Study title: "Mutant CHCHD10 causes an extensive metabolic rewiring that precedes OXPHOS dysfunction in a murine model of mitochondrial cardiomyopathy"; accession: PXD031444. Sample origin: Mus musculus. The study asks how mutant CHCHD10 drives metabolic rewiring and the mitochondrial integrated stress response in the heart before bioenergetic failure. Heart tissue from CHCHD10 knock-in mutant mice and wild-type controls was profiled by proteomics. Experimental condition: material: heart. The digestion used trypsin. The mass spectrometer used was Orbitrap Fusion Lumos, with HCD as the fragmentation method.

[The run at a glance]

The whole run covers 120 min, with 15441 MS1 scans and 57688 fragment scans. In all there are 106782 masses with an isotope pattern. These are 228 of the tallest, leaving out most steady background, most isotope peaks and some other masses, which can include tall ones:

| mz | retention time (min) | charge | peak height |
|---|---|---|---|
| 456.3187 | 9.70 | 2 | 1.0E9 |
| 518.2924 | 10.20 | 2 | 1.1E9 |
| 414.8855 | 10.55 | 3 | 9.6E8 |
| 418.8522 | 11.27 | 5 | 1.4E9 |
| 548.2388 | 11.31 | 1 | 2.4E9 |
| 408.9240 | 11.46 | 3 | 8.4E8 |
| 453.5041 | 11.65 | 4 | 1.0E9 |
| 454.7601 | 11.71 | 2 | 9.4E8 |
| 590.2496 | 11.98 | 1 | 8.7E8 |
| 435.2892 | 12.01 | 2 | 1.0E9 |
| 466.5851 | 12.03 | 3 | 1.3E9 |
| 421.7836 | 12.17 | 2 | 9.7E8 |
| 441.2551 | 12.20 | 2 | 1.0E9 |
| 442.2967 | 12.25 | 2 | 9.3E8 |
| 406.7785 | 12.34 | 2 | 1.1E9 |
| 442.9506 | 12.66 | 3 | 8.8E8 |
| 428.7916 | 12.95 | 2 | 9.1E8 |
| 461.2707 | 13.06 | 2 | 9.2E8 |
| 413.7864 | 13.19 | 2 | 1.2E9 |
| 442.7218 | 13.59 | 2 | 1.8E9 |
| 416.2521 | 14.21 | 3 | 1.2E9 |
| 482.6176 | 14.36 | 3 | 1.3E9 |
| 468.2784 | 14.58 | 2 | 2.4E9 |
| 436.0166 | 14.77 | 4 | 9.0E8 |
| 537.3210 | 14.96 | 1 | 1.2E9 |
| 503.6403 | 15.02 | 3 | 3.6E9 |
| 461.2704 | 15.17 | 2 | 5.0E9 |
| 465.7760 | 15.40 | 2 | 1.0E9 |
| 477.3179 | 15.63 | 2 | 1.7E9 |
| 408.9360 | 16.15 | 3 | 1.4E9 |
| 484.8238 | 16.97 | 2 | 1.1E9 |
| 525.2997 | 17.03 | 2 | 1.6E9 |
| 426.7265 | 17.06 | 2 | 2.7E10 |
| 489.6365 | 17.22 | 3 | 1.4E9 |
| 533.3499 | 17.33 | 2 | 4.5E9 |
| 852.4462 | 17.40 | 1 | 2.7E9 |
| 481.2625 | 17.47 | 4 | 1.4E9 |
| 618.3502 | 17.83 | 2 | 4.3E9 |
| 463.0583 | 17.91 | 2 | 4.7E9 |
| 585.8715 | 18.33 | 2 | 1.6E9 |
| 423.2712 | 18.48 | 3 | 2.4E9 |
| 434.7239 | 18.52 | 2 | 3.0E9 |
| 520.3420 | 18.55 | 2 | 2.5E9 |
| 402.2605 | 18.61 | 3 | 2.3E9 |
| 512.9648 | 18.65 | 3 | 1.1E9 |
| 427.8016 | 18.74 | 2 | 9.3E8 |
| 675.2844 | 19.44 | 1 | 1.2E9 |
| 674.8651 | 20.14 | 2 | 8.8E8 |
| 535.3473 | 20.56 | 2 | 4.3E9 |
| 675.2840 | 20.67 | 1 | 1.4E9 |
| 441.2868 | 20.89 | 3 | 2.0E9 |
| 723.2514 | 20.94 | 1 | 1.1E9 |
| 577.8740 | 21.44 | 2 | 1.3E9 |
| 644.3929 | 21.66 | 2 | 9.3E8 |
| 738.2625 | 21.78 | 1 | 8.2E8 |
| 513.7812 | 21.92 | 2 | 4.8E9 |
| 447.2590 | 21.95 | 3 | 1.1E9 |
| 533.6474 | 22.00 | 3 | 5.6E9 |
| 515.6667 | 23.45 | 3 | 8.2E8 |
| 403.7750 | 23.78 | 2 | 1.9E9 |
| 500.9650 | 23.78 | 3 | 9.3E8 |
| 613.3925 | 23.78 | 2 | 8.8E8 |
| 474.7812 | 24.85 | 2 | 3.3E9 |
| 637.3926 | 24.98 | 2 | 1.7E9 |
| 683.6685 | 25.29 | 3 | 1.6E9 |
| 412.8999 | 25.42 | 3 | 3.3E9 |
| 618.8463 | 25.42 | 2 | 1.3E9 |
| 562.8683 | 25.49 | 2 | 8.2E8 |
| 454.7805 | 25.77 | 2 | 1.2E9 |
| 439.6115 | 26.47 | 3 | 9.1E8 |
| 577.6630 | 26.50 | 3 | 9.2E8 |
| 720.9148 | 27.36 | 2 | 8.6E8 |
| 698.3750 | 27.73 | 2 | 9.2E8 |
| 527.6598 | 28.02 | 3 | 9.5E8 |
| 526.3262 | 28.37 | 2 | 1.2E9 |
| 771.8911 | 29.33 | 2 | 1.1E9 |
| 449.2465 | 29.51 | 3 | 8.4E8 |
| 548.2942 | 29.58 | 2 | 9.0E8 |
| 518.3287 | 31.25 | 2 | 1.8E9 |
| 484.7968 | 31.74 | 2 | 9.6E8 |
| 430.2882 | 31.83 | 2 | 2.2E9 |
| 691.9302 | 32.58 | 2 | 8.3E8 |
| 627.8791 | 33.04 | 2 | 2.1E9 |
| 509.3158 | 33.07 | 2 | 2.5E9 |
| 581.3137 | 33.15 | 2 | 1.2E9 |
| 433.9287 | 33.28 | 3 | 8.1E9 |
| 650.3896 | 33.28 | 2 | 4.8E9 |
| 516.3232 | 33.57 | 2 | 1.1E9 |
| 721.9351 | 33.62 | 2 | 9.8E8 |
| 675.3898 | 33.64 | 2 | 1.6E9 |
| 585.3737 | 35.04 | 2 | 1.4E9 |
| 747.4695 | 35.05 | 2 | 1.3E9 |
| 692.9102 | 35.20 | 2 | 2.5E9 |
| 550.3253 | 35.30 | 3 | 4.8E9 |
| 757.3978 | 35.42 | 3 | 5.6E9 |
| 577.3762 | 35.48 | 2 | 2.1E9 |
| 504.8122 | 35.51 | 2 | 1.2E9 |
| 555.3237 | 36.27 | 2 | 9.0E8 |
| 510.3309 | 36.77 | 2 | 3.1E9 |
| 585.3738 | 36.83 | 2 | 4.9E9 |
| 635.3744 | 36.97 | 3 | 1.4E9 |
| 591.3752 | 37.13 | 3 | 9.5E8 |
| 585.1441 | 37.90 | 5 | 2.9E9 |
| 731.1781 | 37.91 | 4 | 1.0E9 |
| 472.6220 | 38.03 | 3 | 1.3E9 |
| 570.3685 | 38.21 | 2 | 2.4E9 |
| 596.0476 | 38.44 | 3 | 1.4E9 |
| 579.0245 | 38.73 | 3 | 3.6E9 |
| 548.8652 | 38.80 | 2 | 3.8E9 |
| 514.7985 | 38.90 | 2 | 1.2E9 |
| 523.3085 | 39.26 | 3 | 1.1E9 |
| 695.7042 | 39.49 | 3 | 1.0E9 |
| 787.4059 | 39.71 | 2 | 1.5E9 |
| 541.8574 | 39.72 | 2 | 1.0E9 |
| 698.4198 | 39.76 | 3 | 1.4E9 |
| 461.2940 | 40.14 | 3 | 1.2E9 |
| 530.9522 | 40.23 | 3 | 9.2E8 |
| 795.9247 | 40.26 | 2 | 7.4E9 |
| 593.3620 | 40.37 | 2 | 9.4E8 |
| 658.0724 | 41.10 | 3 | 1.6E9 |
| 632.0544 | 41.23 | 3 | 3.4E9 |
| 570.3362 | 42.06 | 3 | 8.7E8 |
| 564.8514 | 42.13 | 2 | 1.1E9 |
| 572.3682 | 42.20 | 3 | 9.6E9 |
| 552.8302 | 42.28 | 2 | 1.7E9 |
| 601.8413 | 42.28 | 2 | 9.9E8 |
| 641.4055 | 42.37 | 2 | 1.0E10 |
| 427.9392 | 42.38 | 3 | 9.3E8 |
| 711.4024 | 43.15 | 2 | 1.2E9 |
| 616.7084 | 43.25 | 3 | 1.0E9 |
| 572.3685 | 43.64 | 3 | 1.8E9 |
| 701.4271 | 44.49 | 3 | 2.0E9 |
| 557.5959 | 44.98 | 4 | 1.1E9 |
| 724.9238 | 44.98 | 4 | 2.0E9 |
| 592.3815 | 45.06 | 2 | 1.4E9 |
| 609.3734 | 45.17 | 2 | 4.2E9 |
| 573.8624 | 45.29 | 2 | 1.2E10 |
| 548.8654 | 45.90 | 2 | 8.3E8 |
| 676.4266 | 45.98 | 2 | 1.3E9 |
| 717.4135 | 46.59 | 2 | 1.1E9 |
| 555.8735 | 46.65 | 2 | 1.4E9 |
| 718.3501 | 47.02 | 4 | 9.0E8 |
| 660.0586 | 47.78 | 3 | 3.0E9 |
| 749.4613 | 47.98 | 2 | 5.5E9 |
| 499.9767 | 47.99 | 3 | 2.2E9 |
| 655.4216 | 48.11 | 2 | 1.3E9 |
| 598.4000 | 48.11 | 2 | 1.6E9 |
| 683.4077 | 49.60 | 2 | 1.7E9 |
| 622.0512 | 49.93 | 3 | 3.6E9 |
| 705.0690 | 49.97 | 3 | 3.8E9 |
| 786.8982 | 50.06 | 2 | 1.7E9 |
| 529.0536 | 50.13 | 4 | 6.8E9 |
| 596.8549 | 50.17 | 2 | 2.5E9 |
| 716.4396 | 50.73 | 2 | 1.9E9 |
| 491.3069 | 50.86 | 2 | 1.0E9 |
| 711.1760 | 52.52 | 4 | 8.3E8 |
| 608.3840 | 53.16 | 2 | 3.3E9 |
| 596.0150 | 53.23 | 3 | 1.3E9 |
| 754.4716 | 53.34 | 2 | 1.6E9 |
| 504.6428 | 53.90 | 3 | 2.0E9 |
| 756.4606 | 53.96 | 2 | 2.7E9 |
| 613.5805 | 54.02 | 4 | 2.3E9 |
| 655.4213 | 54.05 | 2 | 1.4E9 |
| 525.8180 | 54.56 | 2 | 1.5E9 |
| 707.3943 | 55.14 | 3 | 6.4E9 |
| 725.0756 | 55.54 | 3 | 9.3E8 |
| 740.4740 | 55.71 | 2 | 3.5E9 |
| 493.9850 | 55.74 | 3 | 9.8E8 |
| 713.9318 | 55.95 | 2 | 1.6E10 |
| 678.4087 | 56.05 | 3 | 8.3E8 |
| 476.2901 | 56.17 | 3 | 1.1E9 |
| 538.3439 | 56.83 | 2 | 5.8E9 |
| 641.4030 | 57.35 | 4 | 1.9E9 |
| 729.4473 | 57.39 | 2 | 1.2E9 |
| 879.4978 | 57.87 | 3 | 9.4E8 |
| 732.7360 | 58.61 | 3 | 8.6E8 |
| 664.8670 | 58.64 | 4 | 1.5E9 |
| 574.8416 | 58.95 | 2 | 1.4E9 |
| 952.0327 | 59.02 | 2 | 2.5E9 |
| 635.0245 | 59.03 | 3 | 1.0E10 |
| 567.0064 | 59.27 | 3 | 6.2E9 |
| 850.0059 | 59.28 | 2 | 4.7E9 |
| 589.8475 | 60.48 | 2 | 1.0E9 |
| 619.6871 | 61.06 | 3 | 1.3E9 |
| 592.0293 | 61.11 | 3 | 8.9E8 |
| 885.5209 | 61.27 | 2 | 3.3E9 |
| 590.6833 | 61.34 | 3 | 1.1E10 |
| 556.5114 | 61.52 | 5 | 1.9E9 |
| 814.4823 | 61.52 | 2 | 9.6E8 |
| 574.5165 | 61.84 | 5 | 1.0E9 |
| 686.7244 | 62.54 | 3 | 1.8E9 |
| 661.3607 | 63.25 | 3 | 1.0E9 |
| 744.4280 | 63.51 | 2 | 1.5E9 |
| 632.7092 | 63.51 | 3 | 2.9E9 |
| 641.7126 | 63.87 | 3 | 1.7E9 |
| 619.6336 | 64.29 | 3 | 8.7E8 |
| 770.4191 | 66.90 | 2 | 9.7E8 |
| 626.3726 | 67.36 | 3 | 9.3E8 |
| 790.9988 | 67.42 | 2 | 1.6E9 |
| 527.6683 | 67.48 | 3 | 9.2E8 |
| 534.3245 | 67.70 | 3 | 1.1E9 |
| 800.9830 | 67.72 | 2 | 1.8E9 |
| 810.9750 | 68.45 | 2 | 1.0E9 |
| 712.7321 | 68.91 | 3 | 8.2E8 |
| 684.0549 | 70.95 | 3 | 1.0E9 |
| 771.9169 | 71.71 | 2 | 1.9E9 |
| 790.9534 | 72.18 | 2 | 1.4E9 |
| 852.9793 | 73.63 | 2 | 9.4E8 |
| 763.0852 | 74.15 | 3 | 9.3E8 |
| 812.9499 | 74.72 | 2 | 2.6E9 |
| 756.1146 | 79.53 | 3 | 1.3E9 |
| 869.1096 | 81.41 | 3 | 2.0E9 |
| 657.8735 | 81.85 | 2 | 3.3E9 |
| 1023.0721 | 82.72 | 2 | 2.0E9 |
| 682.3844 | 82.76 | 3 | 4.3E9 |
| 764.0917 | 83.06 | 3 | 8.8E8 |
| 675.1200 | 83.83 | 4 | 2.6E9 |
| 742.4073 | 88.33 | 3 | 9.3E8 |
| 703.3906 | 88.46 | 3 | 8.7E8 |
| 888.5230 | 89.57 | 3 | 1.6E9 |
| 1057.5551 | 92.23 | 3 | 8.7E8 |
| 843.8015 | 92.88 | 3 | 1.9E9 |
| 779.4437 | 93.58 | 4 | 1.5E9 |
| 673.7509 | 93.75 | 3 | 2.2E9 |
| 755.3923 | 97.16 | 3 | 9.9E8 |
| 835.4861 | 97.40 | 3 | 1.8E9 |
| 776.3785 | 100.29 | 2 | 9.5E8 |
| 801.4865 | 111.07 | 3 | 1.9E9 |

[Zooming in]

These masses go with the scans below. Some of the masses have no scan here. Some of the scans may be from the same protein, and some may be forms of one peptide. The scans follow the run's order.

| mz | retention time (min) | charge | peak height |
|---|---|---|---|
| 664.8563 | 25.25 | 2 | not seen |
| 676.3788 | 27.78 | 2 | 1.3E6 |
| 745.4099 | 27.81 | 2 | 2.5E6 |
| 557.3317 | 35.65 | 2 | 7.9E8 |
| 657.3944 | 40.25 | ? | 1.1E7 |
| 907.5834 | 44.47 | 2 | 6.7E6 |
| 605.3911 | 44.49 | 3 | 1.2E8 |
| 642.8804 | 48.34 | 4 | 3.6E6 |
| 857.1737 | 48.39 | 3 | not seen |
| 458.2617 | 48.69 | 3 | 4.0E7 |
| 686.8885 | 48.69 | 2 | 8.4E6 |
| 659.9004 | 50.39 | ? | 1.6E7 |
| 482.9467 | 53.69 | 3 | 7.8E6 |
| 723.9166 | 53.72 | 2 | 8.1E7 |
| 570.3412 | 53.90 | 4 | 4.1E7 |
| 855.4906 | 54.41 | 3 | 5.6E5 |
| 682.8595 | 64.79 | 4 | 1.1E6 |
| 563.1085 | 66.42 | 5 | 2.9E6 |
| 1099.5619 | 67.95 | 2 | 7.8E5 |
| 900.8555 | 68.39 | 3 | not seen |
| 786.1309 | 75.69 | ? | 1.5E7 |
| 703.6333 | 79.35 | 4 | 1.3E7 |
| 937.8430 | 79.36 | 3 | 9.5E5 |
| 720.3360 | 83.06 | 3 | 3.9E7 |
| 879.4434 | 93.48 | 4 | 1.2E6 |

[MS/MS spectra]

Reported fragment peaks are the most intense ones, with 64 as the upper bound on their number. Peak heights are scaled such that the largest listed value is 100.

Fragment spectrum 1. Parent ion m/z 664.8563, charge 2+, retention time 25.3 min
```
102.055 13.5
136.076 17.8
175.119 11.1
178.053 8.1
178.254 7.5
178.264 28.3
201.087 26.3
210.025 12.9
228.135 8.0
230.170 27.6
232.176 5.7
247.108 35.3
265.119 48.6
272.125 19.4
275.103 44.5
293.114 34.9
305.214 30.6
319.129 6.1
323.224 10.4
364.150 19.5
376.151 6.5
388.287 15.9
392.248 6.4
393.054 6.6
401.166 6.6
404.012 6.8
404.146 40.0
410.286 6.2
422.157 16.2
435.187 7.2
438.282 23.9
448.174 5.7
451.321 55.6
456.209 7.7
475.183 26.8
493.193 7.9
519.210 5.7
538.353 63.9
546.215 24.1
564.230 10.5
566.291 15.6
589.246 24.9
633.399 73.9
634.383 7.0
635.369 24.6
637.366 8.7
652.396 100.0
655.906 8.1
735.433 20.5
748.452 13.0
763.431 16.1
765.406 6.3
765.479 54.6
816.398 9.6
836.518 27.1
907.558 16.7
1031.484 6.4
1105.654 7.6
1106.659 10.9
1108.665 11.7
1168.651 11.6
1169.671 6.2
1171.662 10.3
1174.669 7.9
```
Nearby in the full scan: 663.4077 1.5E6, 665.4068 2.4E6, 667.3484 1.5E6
Peptide call: EYEAALNSK[+304.2071]
Est. probability: 99%
Source protein: Lamin-B1 (Lmnb1, P14733)
Matched peaks:
102.055  a(1)
136.076  Imm-Y
201.087  internal-EA
228.135  internal-LN
265.119  a(2)
272.125  internal-EAA
275.103  b(2)-H2O
293.114  b(2)
305.214  cleaved tag
364.150  internal-YEA
404.146  b(3)-H2O
422.157  b(3)
435.187  internal-YEAA
451.321  y(1)
475.183  b(4)-H2O
493.193  b(4)
538.353  y(2)
546.215  b(5)-H2O
564.230  b(5)
634.383  y(3)-H2O
635.369  y(3)-NH3
652.396  y(3)
748.452  y(4)-NH3
765.479  y(4)
836.518  y(5)
907.558  y(6)

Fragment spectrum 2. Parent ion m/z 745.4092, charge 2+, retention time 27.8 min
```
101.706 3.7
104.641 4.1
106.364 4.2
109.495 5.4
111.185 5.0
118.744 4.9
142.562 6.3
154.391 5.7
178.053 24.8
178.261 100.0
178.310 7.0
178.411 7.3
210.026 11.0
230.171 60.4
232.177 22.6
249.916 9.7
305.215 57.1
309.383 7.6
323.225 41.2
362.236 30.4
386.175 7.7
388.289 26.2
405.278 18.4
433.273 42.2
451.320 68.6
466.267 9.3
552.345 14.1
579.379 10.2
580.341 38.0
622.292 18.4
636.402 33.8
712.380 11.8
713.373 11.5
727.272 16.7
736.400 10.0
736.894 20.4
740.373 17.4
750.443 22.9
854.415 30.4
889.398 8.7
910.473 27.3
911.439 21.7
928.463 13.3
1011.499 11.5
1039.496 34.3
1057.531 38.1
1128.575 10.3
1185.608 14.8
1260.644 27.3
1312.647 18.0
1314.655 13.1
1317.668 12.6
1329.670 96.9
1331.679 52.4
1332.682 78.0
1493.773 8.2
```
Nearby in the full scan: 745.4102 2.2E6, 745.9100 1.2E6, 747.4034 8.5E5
Peptide call: [+304.2071]-GAFC[+57.0215]NGQK[+304.2071]
Est. probability: 99%
Source protein: Inositol monophosphatase 1 (Impa1, O55023)
Matched peaks:
305.215  cleaved tag
362.236  b(1)
405.278  a(2)
433.273  b(2)
451.320  y(1)
552.345  a(3)
579.379  y(2)
580.341  b(3)
636.402  y(3)
712.380  a(4)
736.400  parent-H2O^2
736.894  parent-NH3^2
740.373  b(4)
750.443  y(4)
854.415  b(5)
910.473  y(5)
911.439  b(6)
1011.499  a(7)
1039.496  b(7)
1128.575  y(7)

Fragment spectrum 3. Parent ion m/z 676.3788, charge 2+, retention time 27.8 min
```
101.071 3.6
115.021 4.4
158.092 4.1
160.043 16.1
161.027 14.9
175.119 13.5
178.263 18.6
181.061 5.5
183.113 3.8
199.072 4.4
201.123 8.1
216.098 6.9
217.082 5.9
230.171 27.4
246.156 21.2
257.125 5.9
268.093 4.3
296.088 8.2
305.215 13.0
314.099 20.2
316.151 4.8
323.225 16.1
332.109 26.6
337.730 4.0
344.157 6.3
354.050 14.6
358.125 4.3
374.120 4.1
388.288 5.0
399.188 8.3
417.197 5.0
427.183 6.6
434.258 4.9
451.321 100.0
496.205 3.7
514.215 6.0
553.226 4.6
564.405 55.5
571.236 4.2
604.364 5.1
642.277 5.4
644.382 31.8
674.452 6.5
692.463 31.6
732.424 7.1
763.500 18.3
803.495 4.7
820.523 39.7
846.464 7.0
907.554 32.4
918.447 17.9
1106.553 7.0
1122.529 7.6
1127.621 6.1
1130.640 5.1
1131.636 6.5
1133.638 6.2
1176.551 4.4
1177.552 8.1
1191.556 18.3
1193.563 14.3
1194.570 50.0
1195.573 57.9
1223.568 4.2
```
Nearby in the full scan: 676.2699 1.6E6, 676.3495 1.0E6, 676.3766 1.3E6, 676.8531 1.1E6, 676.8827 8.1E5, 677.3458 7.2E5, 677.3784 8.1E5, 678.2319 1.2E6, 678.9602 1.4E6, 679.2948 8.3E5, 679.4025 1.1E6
Peptide call: ESDLSGAQIK[+304.2071]
Est. probability: 90%
Source protein: Lamin-B1 (Lmnb1, P14733)
Matched peaks:
101.071  Imm-Q
183.113  internal-LS-H2O
199.072  b(2)-H2O
201.123  internal-LS
216.098  internal-SGA
217.082  b(2)
257.125  internal-GAQ
305.215  cleaved tag
314.099  b(3)-H2O
316.151  internal-SDL
332.109  b(3)
344.157  internal-SGAQ
427.183  b(4)-H2O
451.321  y(1)
514.215  b(5)-H2O
564.405  y(2)
571.236  b(6)-H2O
642.277  b(7)-H2O
674.452  y(3)-H2O
692.463  y(3)
763.500  y(4)
803.495  y(5)-NH3
820.523  y(5)
907.554  y(6)

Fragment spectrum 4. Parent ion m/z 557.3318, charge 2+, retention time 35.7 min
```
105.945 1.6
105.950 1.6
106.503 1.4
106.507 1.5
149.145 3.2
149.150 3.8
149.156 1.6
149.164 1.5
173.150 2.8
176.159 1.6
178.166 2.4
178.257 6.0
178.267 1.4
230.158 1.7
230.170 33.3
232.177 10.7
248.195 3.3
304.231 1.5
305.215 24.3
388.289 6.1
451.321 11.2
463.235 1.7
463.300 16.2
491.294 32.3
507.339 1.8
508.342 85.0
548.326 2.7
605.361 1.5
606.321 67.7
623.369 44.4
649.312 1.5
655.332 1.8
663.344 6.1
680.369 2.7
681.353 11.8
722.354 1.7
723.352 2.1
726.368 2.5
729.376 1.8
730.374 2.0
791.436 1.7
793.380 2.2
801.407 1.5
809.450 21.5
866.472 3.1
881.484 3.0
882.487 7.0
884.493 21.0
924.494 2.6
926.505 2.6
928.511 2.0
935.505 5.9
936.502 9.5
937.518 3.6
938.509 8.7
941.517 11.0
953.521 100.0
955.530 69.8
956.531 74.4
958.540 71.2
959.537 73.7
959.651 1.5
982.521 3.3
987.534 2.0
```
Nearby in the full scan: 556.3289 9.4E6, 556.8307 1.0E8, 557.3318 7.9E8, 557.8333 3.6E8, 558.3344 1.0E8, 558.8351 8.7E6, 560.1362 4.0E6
Peptide call: unassigned

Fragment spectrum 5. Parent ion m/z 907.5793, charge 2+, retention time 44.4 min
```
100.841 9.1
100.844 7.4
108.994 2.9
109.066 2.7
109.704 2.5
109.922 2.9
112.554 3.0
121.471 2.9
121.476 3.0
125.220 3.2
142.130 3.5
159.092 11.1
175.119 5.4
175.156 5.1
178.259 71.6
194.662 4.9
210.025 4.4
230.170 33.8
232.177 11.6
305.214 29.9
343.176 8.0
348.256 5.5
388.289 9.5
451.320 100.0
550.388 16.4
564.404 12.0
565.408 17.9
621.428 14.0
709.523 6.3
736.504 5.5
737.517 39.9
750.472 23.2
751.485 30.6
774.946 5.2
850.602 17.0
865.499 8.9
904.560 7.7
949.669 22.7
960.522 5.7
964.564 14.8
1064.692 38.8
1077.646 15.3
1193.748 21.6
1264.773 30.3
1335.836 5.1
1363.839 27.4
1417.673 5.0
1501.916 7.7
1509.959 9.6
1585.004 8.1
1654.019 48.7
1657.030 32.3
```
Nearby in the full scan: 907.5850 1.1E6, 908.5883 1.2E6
Peptide call: [+304.2071]-K[+304.2071]IVDEAVK[+304.2071]
Est. probability: 99%
Source protein: Acetyl-coenzyme A synthetase 2-like, mitochondrial (Acss1, Q99NB1)
Matched peaks:
305.214  cleaved tag
451.320  y(1)
550.388  y(2)
621.428  y(3)
709.523  a(1)
737.517  b(1)
750.472  y(4)
850.602  b(2)
865.499  y(5)
949.669  b(3)
964.564  y(6)
1064.692  b(4)
1077.646  y(7)
1193.748  b(5)
1264.773  b(6)
1363.839  b(7)

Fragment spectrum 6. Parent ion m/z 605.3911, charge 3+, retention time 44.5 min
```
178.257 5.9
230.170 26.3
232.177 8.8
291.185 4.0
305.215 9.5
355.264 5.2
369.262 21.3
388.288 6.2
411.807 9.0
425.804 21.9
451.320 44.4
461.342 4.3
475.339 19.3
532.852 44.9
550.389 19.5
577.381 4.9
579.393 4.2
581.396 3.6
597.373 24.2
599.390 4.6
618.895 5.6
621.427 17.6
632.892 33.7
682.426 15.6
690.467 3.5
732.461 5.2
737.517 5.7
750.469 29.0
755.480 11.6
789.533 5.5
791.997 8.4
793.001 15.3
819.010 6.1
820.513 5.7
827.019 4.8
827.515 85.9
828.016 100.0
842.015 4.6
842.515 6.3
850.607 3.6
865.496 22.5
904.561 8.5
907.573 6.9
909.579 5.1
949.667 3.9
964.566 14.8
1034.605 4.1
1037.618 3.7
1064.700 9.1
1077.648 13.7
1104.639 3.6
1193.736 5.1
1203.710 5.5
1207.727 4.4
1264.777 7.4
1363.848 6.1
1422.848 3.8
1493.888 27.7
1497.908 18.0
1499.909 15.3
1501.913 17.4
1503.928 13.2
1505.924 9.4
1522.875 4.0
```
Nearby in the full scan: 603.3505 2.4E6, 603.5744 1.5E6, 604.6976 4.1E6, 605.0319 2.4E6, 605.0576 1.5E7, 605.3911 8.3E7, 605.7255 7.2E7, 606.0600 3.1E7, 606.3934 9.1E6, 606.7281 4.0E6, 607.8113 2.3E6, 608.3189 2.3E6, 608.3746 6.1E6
The same neutral mass as scan 5, at another charge and at about the same time. Shared peaks include that scan's b(7), y(1), y(2), y(3), y(4), y(5), y(6) and y(7).
Peptide call: [+304.2071]-K[+304.2071]IVDEAVK[+304.2071]
Est. probability: 99%
Source protein: Acetyl-coenzyme A synthetase 2-like, mitochondrial (Acss1, Q99NB1)
Matched peaks:
305.215  cleaved tag
369.262  b(1)^2
425.804  b(2)^2
451.320  y(1)
475.339  b(3)^2
532.852  b(4)^2
550.389  y(2)
597.373  b(5)^2
599.390  parent-H2O^3
621.427  y(3)
632.892  b(6)^2
682.426  b(7)^2
732.461  y(4)-H2O
737.517  b(1)
750.469  y(4)
850.607  b(2)
865.496  y(5)
949.667  b(3)
964.566  y(6)
1064.700  b(4)
1077.648  y(7)
1193.736  b(5)
1264.777  b(6)
1363.848  b(7)

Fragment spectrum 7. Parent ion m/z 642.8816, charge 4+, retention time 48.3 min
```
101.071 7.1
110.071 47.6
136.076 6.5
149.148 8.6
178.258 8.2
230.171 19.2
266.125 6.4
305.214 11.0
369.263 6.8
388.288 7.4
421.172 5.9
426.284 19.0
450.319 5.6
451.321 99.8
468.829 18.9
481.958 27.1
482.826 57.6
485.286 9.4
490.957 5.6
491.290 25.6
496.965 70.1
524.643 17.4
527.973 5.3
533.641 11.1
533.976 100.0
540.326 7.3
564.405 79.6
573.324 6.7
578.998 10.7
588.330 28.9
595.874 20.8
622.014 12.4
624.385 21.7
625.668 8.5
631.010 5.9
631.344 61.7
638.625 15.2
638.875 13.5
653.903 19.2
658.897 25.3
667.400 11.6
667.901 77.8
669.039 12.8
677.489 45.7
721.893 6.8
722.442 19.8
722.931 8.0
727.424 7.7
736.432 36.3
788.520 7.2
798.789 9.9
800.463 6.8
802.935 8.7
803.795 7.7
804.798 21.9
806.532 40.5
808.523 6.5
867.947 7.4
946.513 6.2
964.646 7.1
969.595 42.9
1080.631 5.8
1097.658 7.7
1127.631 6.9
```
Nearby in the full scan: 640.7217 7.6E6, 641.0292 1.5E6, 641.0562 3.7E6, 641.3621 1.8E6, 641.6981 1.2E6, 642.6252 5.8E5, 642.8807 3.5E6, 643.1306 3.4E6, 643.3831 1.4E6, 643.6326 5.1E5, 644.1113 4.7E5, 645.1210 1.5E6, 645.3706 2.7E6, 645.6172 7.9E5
Peptide call: [+304.2071]-K[+304.2071]NIPEGSHQYELLK[+304.2071]
Est. probability: 99%
Source protein: MOB kinase activator 1A (Mob1a, Q921Y0) (or a close relative)
Matched peaks:
101.071  Imm-Q
110.071  Imm-H
136.076  Imm-Y
266.125  internal-HQ
305.214  cleaved tag
369.263  b(1)^2
421.172  internal-QYE
426.284  b(2)^2
451.321  y(1)
482.826  b(3)^2
491.290  b(8)^3
533.976  b(9)^3
540.326  y(6)-H2O^2
564.405  y(2)
573.324  y(12)^3
588.330  b(10)^3
595.874  b(5)^2
624.385  b(6)^2
631.344  b(11)^3
638.625  parent-NH3^4
638.875  parent-NH3^4+i
658.897  b(7)-H2O^2
667.901  b(7)^2
669.039  b(12)^3
677.489  y(3)
727.424  b(8)-H2O^2
736.432  b(8)^2
788.520  y(4)-H2O
800.463  b(9)^2
802.935  y(11)^2
806.532  y(4)
946.513  b(11)^2
964.646  b(3)
969.595  y(5)
1080.631  y(6)-NH3
1097.658  y(6)

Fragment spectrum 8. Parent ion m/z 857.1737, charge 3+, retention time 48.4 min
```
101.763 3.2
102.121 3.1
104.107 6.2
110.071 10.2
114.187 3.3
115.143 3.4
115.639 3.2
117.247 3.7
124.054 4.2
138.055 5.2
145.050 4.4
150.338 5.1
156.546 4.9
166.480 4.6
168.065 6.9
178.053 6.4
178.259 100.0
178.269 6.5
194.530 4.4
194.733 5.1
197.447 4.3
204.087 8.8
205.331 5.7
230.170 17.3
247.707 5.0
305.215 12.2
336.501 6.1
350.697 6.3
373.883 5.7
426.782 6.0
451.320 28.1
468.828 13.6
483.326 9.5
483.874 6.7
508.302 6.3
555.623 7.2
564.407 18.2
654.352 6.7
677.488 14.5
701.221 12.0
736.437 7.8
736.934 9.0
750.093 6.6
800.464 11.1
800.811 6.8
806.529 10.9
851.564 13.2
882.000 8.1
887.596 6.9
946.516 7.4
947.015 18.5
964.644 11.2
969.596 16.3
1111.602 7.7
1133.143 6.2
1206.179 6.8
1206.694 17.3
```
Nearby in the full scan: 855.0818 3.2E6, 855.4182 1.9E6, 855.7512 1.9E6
Peptide call: [+304.2071]-K[+304.2071]NIPEGSHQYELLK[+304.2071] with an M+1 precursor
Est. probability: 99%
Source protein: MOB kinase activator 1A (Mob1a, Q921Y0) (or a close relative)
Matched peaks:
110.071  Imm-H
305.215  cleaved tag
451.320  y(1)
564.407  y(2)
677.488  y(3)
736.437  b(8)^2
736.934  b(8)^2+i
800.464  b(9)^2
806.529  y(4)
851.564  b(2)
882.000  b(10)^2
946.516  b(11)^2
947.015  b(11)^2+i
964.644  b(3)
969.596  y(5)

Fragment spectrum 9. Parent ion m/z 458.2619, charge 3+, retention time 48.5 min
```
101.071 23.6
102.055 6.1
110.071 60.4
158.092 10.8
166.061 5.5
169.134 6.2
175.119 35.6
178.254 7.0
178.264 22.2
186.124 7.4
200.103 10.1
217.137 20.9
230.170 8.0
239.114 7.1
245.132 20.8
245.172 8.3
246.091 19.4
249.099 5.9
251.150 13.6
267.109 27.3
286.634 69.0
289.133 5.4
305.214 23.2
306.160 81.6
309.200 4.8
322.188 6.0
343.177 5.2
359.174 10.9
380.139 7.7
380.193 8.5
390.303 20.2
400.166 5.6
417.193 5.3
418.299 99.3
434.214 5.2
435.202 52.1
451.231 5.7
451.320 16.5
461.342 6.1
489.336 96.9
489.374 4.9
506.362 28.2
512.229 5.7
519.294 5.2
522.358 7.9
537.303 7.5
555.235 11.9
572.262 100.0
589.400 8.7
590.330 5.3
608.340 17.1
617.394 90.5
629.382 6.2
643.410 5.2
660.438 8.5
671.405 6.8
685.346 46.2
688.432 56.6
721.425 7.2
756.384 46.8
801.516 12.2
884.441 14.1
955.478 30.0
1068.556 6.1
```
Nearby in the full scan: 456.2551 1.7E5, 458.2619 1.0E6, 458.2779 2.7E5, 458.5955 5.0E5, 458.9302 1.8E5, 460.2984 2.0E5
Peptide call: [+304.2071]-LAQALHEMR
Est. probability: 99%
Source protein: Lamin-B1 (Lmnb1, P14733)
Matched peaks:
101.071  Imm-Q
102.055  Imm-E
110.071  Imm-H
158.092  y(1)-NH3
175.119  y(1)
200.103  internal-AQ
239.114  internal-HE-CO
249.099  internal-HE-H2O
251.150  internal-LH
267.109  internal-HE
286.634  y(4)^2
289.133  y(2)-NH3
305.214  cleaved tag
306.160  y(2)
322.188  internal-ALH
343.177  y(5)^2
380.193  internal-LHE
390.303  a(1)
417.193  y(3)-H2O
418.299  b(1)
434.214  y(7)-NH3^2
435.202  y(3)
451.231  internal-ALHE
461.342  a(2)
489.336  b(2)
555.235  y(4)-NH3
572.262  y(4)
589.400  a(3)
617.394  b(3)
660.438  a(4)
671.405  b(4)-NH3
685.346  y(5)
688.432  b(4)
756.384  y(6)
801.516  b(5)
884.441  y(7)
955.478  y(8)

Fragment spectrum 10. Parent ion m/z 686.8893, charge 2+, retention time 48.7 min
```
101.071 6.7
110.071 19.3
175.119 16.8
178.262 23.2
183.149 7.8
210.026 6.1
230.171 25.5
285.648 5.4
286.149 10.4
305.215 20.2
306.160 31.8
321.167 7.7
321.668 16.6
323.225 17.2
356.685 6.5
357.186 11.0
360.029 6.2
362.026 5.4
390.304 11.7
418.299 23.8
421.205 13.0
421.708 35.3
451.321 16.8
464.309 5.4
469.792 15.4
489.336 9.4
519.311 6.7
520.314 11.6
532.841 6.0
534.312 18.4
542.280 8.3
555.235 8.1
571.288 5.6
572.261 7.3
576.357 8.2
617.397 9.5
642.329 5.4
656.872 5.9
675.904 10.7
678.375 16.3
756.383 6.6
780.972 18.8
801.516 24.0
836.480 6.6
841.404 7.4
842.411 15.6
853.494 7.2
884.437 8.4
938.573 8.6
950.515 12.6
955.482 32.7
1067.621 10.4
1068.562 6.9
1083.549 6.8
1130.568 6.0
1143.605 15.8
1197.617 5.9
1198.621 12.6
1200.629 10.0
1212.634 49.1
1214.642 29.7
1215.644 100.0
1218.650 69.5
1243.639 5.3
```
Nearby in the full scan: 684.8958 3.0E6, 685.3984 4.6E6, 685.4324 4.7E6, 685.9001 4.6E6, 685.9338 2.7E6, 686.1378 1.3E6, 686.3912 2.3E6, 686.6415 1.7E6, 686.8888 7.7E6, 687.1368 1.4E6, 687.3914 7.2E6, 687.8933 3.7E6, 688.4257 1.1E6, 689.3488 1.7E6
The same neutral mass as scan 9, in a different charge state and at about the same time. Shared peaks include that scan's b(3), b(5), y(1), y(2), y(4), y(6), y(7) and y(8).
Peptide call: [+304.2071]-LAQALHEMR
Est. probability: 99%
Source protein: Lamin-B1 (Lmnb1, P14733)
Matched peaks:
101.071  Imm-Q
110.071  Imm-H
175.119  y(1)
305.215  cleaved tag
306.160  y(2)
390.304  a(1)
418.299  b(1)
469.792  b(6)^2
489.336  b(2)
534.312  b(7)^2
555.235  y(4)-NH3
572.261  y(4)
617.397  b(3)
678.375  parent-NH3^2
756.383  y(6)
801.516  b(5)
884.437  y(7)
938.573  b(6)
955.482  y(8)
1067.621  b(7)

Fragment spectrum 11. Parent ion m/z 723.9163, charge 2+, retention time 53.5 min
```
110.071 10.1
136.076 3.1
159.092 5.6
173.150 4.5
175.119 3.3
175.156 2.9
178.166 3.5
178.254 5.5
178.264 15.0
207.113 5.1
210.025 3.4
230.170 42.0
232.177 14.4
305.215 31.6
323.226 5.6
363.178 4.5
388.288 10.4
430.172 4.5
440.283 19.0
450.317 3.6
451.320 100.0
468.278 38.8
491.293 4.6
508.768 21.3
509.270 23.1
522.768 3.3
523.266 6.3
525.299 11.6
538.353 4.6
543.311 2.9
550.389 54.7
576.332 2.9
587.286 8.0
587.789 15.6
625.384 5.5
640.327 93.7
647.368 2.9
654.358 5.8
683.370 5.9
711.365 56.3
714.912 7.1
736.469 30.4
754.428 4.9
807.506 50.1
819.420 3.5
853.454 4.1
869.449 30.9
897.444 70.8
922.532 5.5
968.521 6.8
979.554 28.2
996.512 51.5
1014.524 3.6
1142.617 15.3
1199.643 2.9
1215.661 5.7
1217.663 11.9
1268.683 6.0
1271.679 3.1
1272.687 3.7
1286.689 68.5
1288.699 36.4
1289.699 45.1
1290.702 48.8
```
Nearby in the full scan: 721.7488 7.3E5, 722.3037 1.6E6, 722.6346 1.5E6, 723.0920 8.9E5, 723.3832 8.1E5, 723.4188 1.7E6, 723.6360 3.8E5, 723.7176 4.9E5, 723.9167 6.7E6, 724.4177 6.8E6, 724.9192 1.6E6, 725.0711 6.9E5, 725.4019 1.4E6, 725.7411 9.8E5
Peptide call: [+304.2071]-YGDAWVK[+304.2071]
Est. probability: 99%
Source protein: Acetyl-coenzyme A synthetase 2-like, mitochondrial (Acss1, Q99NB1)
Matched peaks:
136.076  Imm-Y
159.092  Imm-W
305.215  cleaved tag
430.172  internal-GDAW
440.283  a(1)
451.320  y(1)
468.278  b(1)
525.299  b(2)
550.389  y(2)
640.327  b(3)
683.370  a(4)
711.365  b(4)
714.912  parent-H2O^2
736.469  y(3)
807.506  y(4)
869.449  a(5)
897.444  b(5)
922.532  y(5)
968.521  a(6)
979.554  y(6)
996.512  b(6)

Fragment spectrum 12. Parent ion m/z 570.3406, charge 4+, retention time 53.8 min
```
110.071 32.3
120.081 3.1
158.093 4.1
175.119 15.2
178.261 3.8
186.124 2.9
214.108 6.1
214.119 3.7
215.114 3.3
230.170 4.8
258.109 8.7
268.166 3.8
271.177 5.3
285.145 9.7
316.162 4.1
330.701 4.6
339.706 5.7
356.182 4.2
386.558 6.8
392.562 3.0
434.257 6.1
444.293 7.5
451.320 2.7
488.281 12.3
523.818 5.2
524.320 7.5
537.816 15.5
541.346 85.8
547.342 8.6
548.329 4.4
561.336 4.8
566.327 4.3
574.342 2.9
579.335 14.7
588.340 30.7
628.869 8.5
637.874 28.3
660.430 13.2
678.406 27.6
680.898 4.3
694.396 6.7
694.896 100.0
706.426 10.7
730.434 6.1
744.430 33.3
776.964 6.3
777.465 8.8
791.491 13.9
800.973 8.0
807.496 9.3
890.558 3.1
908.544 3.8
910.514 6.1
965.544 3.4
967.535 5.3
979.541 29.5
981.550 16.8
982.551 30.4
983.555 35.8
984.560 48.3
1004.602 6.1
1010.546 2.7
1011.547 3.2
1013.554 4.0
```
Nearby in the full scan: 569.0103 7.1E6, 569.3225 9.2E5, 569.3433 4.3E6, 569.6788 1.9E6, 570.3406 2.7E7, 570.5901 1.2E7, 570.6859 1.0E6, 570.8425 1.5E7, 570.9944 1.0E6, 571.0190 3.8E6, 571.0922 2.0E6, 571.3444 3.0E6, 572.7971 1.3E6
Peptide call: [+304.2071]-RLEGTNVTVNVLHPGIVR
Est. probability: 99%
Source protein: Retinol dehydrogenase 14 (Rdh14, Q9ERI6)
Matched peaks:
110.071  Imm-H
158.093  y(1)-NH3
175.119  y(1)
186.124  internal-NV-CO
214.119  internal-NV
268.166  internal-PGI
271.177  y(5)^2
339.706  y(6)^2
444.293  y(4)
488.281  b(6)^2
524.320  y(5)-NH3
537.816  b(7)^2
541.346  y(5)
579.335  b(8)-H2O^2
588.340  b(8)^2
628.869  b(9)-H2O^2
637.874  b(9)^2
678.406  y(6)
694.896  b(10)^2
744.430  b(11)^2
791.491  y(7)
800.973  b(12)^2
890.558  y(8)
1004.602  y(9)

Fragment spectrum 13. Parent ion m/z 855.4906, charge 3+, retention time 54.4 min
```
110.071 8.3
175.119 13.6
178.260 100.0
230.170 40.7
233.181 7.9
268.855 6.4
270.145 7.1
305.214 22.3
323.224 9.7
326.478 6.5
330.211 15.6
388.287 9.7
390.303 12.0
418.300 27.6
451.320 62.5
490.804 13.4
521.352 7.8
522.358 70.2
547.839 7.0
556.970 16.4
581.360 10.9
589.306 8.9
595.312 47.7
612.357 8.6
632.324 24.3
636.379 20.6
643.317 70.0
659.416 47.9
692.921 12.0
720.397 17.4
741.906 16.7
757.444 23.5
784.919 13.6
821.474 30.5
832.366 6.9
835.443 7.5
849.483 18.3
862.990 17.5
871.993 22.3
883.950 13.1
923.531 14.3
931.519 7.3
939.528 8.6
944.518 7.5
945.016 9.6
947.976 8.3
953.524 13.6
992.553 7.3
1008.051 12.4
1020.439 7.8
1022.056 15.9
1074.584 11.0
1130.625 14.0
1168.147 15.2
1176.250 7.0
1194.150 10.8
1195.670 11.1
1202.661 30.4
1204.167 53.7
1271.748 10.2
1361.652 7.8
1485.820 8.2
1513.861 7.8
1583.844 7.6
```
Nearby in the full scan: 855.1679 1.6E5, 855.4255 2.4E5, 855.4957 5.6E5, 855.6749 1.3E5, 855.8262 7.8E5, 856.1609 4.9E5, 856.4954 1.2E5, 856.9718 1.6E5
Peptide call: [+304.2071]-LYK[+304.2071]EELEQTYHAK[+304.2071]
Est. probability: 99%
Source protein: Lamin-B1 (Lmnb1, P14733)
Matched peaks:
110.071  Imm-H
305.214  cleaved tag
330.211  y(3)^2
390.303  a(1)
418.300  b(1)
451.320  y(1)
522.358  y(2)
581.360  b(2)
636.379  b(5)^2
659.416  y(3)
692.921  b(6)^2
757.444  b(7)^2
821.474  b(8)^2
849.483  parent-H2O^3
862.990  b(9)-H2O^2
871.993  b(9)^2
923.531  y(5)
944.518  b(10)-H2O^2
945.016  b(10)-NH3^2
953.524  b(10)^2
992.553  y(11)^2
1022.056  b(11)^2
1271.748  b(5)
1513.861  b(7)

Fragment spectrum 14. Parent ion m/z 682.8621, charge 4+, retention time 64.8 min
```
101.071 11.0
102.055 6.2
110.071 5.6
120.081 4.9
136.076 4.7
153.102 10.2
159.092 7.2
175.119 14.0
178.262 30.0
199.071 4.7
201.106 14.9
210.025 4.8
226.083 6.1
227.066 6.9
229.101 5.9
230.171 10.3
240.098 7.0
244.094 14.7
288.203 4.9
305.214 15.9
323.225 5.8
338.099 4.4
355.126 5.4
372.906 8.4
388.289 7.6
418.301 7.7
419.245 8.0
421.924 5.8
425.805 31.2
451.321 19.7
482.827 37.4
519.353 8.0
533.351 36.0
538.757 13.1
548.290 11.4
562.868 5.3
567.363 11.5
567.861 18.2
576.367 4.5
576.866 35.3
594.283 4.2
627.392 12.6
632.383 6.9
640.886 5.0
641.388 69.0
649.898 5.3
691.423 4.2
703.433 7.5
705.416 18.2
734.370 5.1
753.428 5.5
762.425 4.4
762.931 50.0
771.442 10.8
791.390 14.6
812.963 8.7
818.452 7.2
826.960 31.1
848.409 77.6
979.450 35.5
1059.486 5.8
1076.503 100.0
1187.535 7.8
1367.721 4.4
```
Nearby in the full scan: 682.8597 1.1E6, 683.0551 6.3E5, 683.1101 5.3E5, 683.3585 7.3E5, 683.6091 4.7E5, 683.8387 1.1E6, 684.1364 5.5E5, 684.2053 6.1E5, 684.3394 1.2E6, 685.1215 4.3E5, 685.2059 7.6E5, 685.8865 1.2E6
Peptide call: [+304.2071]-LK[+304.2071]NTSEQDQPMGGWEMIR
Est. probability: 90%
Source protein: Lamin-B1 (Lmnb1, P14733)
Matched peaks:
101.071  Imm-Q
102.055  Imm-E
159.092  Imm-W
175.119  y(1)
201.106  internal-PM-CO
229.101  internal-PM
244.094  internal-QD
288.203  y(2)
305.214  cleaved tag
418.301  b(1)
419.245  y(3)
425.805  b(2)^2
482.827  b(3)^2
533.351  b(4)^2
538.757  y(9)^2
548.290  y(4)
567.861  b(5)-H2O^2
576.866  b(5)^2
632.383  b(6)-H2O^2
641.388  b(6)^2
705.416  b(7)^2
734.370  y(5)
762.931  b(8)^2
791.390  y(6)
818.452  b(9)-NH3^2
826.960  b(9)^2
848.409  y(7)
979.450  y(8)
1059.486  y(9)-NH3
1076.503  y(9)
1187.535  y(10)-NH3

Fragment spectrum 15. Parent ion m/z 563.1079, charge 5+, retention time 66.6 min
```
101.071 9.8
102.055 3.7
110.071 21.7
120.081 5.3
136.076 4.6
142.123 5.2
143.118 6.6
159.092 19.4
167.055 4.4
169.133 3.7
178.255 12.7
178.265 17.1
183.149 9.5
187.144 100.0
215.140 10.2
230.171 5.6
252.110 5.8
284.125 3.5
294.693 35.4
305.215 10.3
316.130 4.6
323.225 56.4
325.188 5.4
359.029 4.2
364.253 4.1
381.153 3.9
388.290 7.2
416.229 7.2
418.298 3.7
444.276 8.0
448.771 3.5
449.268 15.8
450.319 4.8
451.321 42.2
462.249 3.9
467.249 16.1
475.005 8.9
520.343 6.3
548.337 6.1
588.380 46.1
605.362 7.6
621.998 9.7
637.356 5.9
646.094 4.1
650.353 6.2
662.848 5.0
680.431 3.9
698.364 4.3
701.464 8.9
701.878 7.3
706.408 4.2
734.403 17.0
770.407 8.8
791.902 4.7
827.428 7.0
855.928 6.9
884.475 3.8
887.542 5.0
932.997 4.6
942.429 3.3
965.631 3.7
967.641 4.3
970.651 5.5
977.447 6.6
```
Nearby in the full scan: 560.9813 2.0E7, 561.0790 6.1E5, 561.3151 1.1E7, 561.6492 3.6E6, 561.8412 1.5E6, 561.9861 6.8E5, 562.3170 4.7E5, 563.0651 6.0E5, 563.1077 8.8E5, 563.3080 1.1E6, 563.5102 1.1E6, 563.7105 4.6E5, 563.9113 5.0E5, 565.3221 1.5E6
Peptide call: [+304.2071]-TLGSVGEPINHEAWEWLHK[+304.2071]
Est. probability: 98%
Source protein: Acetyl-coenzyme A synthetase 2-like, mitochondrial (Acss1, Q99NB1)
Matched peaks:
102.055  Imm-E
110.071  Imm-H
159.092  Imm-W
284.125  internal-GEP
294.693  y(2)^2
305.215  cleaved tag
325.188  internal-PIN
381.153  internal-NHE
444.276  y(4)^2
451.321  y(1)
462.249  internal-PINH
588.380  y(2)
621.998  y(12)^3
637.356  y(7)^2
701.464  y(3)
701.878  y(8)^2
770.407  y(9)^2
827.428  y(10)^2
887.542  y(4)

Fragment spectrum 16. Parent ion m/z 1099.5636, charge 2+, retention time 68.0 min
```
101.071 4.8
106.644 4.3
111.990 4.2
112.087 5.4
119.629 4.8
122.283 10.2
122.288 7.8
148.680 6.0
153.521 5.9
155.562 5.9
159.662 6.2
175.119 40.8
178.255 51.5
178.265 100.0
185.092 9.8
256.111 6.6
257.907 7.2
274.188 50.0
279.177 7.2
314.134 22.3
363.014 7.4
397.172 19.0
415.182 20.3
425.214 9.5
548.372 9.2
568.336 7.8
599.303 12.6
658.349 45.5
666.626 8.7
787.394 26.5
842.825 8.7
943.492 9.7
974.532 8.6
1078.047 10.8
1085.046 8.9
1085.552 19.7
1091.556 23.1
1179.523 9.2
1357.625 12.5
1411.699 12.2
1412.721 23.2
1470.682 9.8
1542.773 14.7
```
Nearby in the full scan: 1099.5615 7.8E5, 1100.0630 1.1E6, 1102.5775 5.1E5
Peptide call: SPETIALIWERDEPGTEVR
Est. probability: 90%
Source protein: Acetyl-coenzyme A synthetase 2-like, mitochondrial (Acss1, Q99NB1)
Matched peaks:
112.087  Imm-R-NH3
175.119  y(1)
185.092  b(2)
274.188  y(2)
314.134  b(3)
397.172  b(4)-H2O
415.182  b(4)
599.303  b(6)
658.349  y(6)
787.394  y(7)

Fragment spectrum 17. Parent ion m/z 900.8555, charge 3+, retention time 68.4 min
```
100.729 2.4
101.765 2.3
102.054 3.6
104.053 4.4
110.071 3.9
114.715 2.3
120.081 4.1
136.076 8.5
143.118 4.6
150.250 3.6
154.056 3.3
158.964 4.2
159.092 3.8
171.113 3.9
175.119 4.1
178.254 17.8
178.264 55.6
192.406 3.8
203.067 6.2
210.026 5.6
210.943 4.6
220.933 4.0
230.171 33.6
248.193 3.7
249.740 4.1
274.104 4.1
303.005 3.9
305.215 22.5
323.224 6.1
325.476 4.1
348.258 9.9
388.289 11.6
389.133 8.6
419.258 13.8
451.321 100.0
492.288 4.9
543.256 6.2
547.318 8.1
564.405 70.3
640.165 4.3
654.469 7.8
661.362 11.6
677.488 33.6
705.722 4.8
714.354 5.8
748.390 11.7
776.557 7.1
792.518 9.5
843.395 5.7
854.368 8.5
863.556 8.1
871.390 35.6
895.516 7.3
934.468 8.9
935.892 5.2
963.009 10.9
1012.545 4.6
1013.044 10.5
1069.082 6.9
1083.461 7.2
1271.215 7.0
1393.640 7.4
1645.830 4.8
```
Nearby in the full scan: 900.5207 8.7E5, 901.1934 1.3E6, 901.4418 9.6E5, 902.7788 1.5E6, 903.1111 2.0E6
Peptide call: [+304.2071]-NQNSWGTGEDVK[+304.2071]VILK[+304.2071]
Est. probability: 99%
Source protein: Lamin-B1 (Lmnb1, P14733)
Matched peaks:
102.054  Imm-E
159.092  Imm-W
305.215  cleaved tag
419.258  b(1)
451.321  y(1)
547.318  b(2)
564.405  y(2)
654.469  y(6)^2
661.362  b(3)
677.488  y(3)
748.390  b(4)
776.557  y(4)
934.468  b(5)
963.009  b(12)^2
1012.545  b(13)^2
1013.044  b(13)^2+i
1069.082  b(14)^2
1393.640  b(10)

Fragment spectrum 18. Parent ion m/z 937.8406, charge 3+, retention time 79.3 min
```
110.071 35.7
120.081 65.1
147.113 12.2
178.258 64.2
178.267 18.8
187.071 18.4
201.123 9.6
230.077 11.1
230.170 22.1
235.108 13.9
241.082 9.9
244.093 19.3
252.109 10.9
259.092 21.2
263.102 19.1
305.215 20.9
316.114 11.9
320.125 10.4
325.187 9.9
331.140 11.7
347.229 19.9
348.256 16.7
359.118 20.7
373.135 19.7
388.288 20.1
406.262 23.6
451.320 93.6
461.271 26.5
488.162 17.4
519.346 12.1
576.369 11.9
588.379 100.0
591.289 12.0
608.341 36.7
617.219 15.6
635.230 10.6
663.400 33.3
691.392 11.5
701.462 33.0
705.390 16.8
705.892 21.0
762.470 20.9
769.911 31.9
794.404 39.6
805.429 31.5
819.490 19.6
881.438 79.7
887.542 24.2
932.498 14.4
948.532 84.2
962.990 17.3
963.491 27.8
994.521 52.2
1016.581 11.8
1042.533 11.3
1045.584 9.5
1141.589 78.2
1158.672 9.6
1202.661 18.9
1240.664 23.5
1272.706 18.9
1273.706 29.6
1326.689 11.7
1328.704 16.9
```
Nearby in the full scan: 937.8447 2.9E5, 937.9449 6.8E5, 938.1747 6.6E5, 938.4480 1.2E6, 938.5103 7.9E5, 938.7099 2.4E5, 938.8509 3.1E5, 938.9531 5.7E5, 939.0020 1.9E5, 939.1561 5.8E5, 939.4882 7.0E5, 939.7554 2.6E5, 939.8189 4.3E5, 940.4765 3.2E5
The same neutral mass as scan 15, at another charge, but 13 min later. Shared peaks include scan 15's y(1), y(2), y(3) and y(4).
Peptide call: [+304.2071]-TLGSVGEPINHEAWEWLHK[+304.2071]
Est. probability: 99%
Source protein: Acetyl-coenzyme A synthetase 2-like, mitochondrial (Acss1, Q99NB1)
Matched peaks:
110.071  Imm-H
187.071  internal-GE
252.109  internal-NH
305.215  cleaved tag
325.187  internal-PIN
406.262  b(1)
451.320  y(1)
519.346  b(2)
576.369  b(3)
588.379  y(2)
591.289  internal-PINHE
663.400  b(4)
701.462  y(3)
705.390  b(11)^2
705.892  b(11)^2+i
762.470  b(5)
769.911  b(12)^2
805.429  b(13)^2
819.490  b(6)
887.542  y(4)
932.498  y(12)^2
948.532  b(7)
962.990  b(15)^2
963.491  b(15)^2+i
1016.581  y(5)
1045.584  b(8)
1158.672  b(9)
1202.661  y(6)
1272.706  b(10)
1273.706  y(7)

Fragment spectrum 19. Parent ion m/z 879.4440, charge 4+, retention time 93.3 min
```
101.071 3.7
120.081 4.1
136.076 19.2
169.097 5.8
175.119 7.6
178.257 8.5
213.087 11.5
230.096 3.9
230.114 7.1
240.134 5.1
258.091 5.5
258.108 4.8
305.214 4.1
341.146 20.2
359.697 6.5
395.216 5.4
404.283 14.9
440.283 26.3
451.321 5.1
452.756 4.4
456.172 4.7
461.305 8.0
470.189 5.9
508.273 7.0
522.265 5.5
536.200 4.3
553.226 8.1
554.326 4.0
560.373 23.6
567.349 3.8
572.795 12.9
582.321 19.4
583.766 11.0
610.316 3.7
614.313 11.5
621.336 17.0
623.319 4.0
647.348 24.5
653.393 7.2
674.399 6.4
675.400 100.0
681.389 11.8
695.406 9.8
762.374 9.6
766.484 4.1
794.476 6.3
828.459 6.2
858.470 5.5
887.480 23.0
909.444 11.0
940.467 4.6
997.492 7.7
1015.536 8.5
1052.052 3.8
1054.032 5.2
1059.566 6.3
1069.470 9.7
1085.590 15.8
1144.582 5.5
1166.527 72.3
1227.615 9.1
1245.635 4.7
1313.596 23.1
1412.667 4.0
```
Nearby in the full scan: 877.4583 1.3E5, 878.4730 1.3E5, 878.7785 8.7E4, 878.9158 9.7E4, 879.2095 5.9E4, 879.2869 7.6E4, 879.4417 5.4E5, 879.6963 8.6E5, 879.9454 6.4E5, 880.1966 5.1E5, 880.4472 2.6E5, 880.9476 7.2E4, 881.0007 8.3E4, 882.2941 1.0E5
Peptide call: [+304.2071]-GC[+57.0215]VPAAAQPGSYPALSAQAAQEPAAFWGPLAR
Est. probability: 60%
Source protein: Acetyl-coenzyme A synthetase 2-like, mitochondrial (Acss1, Q99NB1), if the peptide is right
Matched peaks:
101.071  Imm-Q
120.081  Imm-F
136.076  Imm-Y
175.119  y(1)
305.214  cleaved tag
522.265  b(2)
621.336  b(3)
1059.566  b(8)
1085.590  y(10)

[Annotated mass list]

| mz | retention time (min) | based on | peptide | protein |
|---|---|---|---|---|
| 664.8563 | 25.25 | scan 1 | EYEAALNSK[+304.2071] | Lmnb1 |
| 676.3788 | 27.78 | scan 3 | ESDLSGAQIK[+304.2071] | Lmnb1 |
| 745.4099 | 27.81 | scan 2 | [+304.2071]-GAFC[+57.0215]NGQK[+304.2071] | Impa1 |
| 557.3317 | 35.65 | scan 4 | unknown | - |
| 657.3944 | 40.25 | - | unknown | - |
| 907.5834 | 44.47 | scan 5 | [+304.2071]-K[+304.2071]IVDEAVK[+304.2071] | Acss1 |
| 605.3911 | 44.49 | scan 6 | [+304.2071]-K[+304.2071]IVDEAVK[+304.2071] | Acss1 |
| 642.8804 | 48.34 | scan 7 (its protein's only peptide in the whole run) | [+304.2071]-K[+304.2071]NIPEGSHQYELLK[+304.2071] | Mob1a (or a close relative) (rests on one peptide) |
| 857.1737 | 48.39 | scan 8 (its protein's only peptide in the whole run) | [+304.2071]-K[+304.2071]NIPEGSHQYELLK[+304.2071] with an M+1 precursor | Mob1a (or a close relative) (rests on one peptide) |
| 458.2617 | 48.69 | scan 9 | [+304.2071]-LAQALHEMR | Lmnb1 |
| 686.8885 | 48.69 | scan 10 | [+304.2071]-LAQALHEMR | Lmnb1 |
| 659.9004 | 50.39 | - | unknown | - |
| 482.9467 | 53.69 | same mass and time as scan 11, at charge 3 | [+304.2071]-YGDAWVK[+304.2071] | Acss1 |
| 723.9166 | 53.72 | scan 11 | [+304.2071]-YGDAWVK[+304.2071] | Acss1 |
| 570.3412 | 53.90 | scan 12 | [+304.2071]-RLEGTNVTVNVLHPGIVR | Rdh14 |
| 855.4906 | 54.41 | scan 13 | [+304.2071]-LYK[+304.2071]EELEQTYHAK[+304.2071] | Lmnb1 |
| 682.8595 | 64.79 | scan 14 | [+304.2071]-LK[+304.2071]NTSEQDQPMGGWEMIR | Lmnb1 |
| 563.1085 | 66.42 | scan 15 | [+304.2071]-TLGSVGEPINHEAWEWLHK[+304.2071] | Acss1 |
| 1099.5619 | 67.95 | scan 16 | SPETIALIWERDEPGTEVR | Acss1 |
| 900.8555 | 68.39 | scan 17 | [+304.2071]-NQNSWGTGEDVK[+304.2071]VILK[+304.2071] | Lmnb1 |
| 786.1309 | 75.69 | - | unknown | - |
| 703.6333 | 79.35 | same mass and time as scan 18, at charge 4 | [+304.2071]-TLGSVGEPINHEAWEWLHK[+304.2071] | Acss1 |
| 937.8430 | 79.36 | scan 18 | [+304.2071]-TLGSVGEPINHEAWEWLHK[+304.2071] | Acss1 |
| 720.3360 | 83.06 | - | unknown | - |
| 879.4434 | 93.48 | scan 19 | [+304.2071]-GC[+57.0215]VPAAAQPGSYPALSAQAAQEPAAFWGPLAR (uncertain) | Acss1, if the peptide is right |

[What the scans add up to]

- Scans 1, 3, 9, 10, 13, 14 and 17: 6 peptides of Lamin-B1 (Lmnb1, P14733). These scans cover residues 126-135, 138-146, 243-251, 260-272, 457-474 and 518-533 of its 588 residues.
- Scans 5, 6, 11, 15, 16 and 18: 4 peptides of Acetyl-coenzyme A synthetase 2-like, mitochondrial (Acss1, Q99NB1). These scans cover residues 115-133, 226-233, 390-396 and 405-423 of its 682 residues. Scan 19 may belong here too.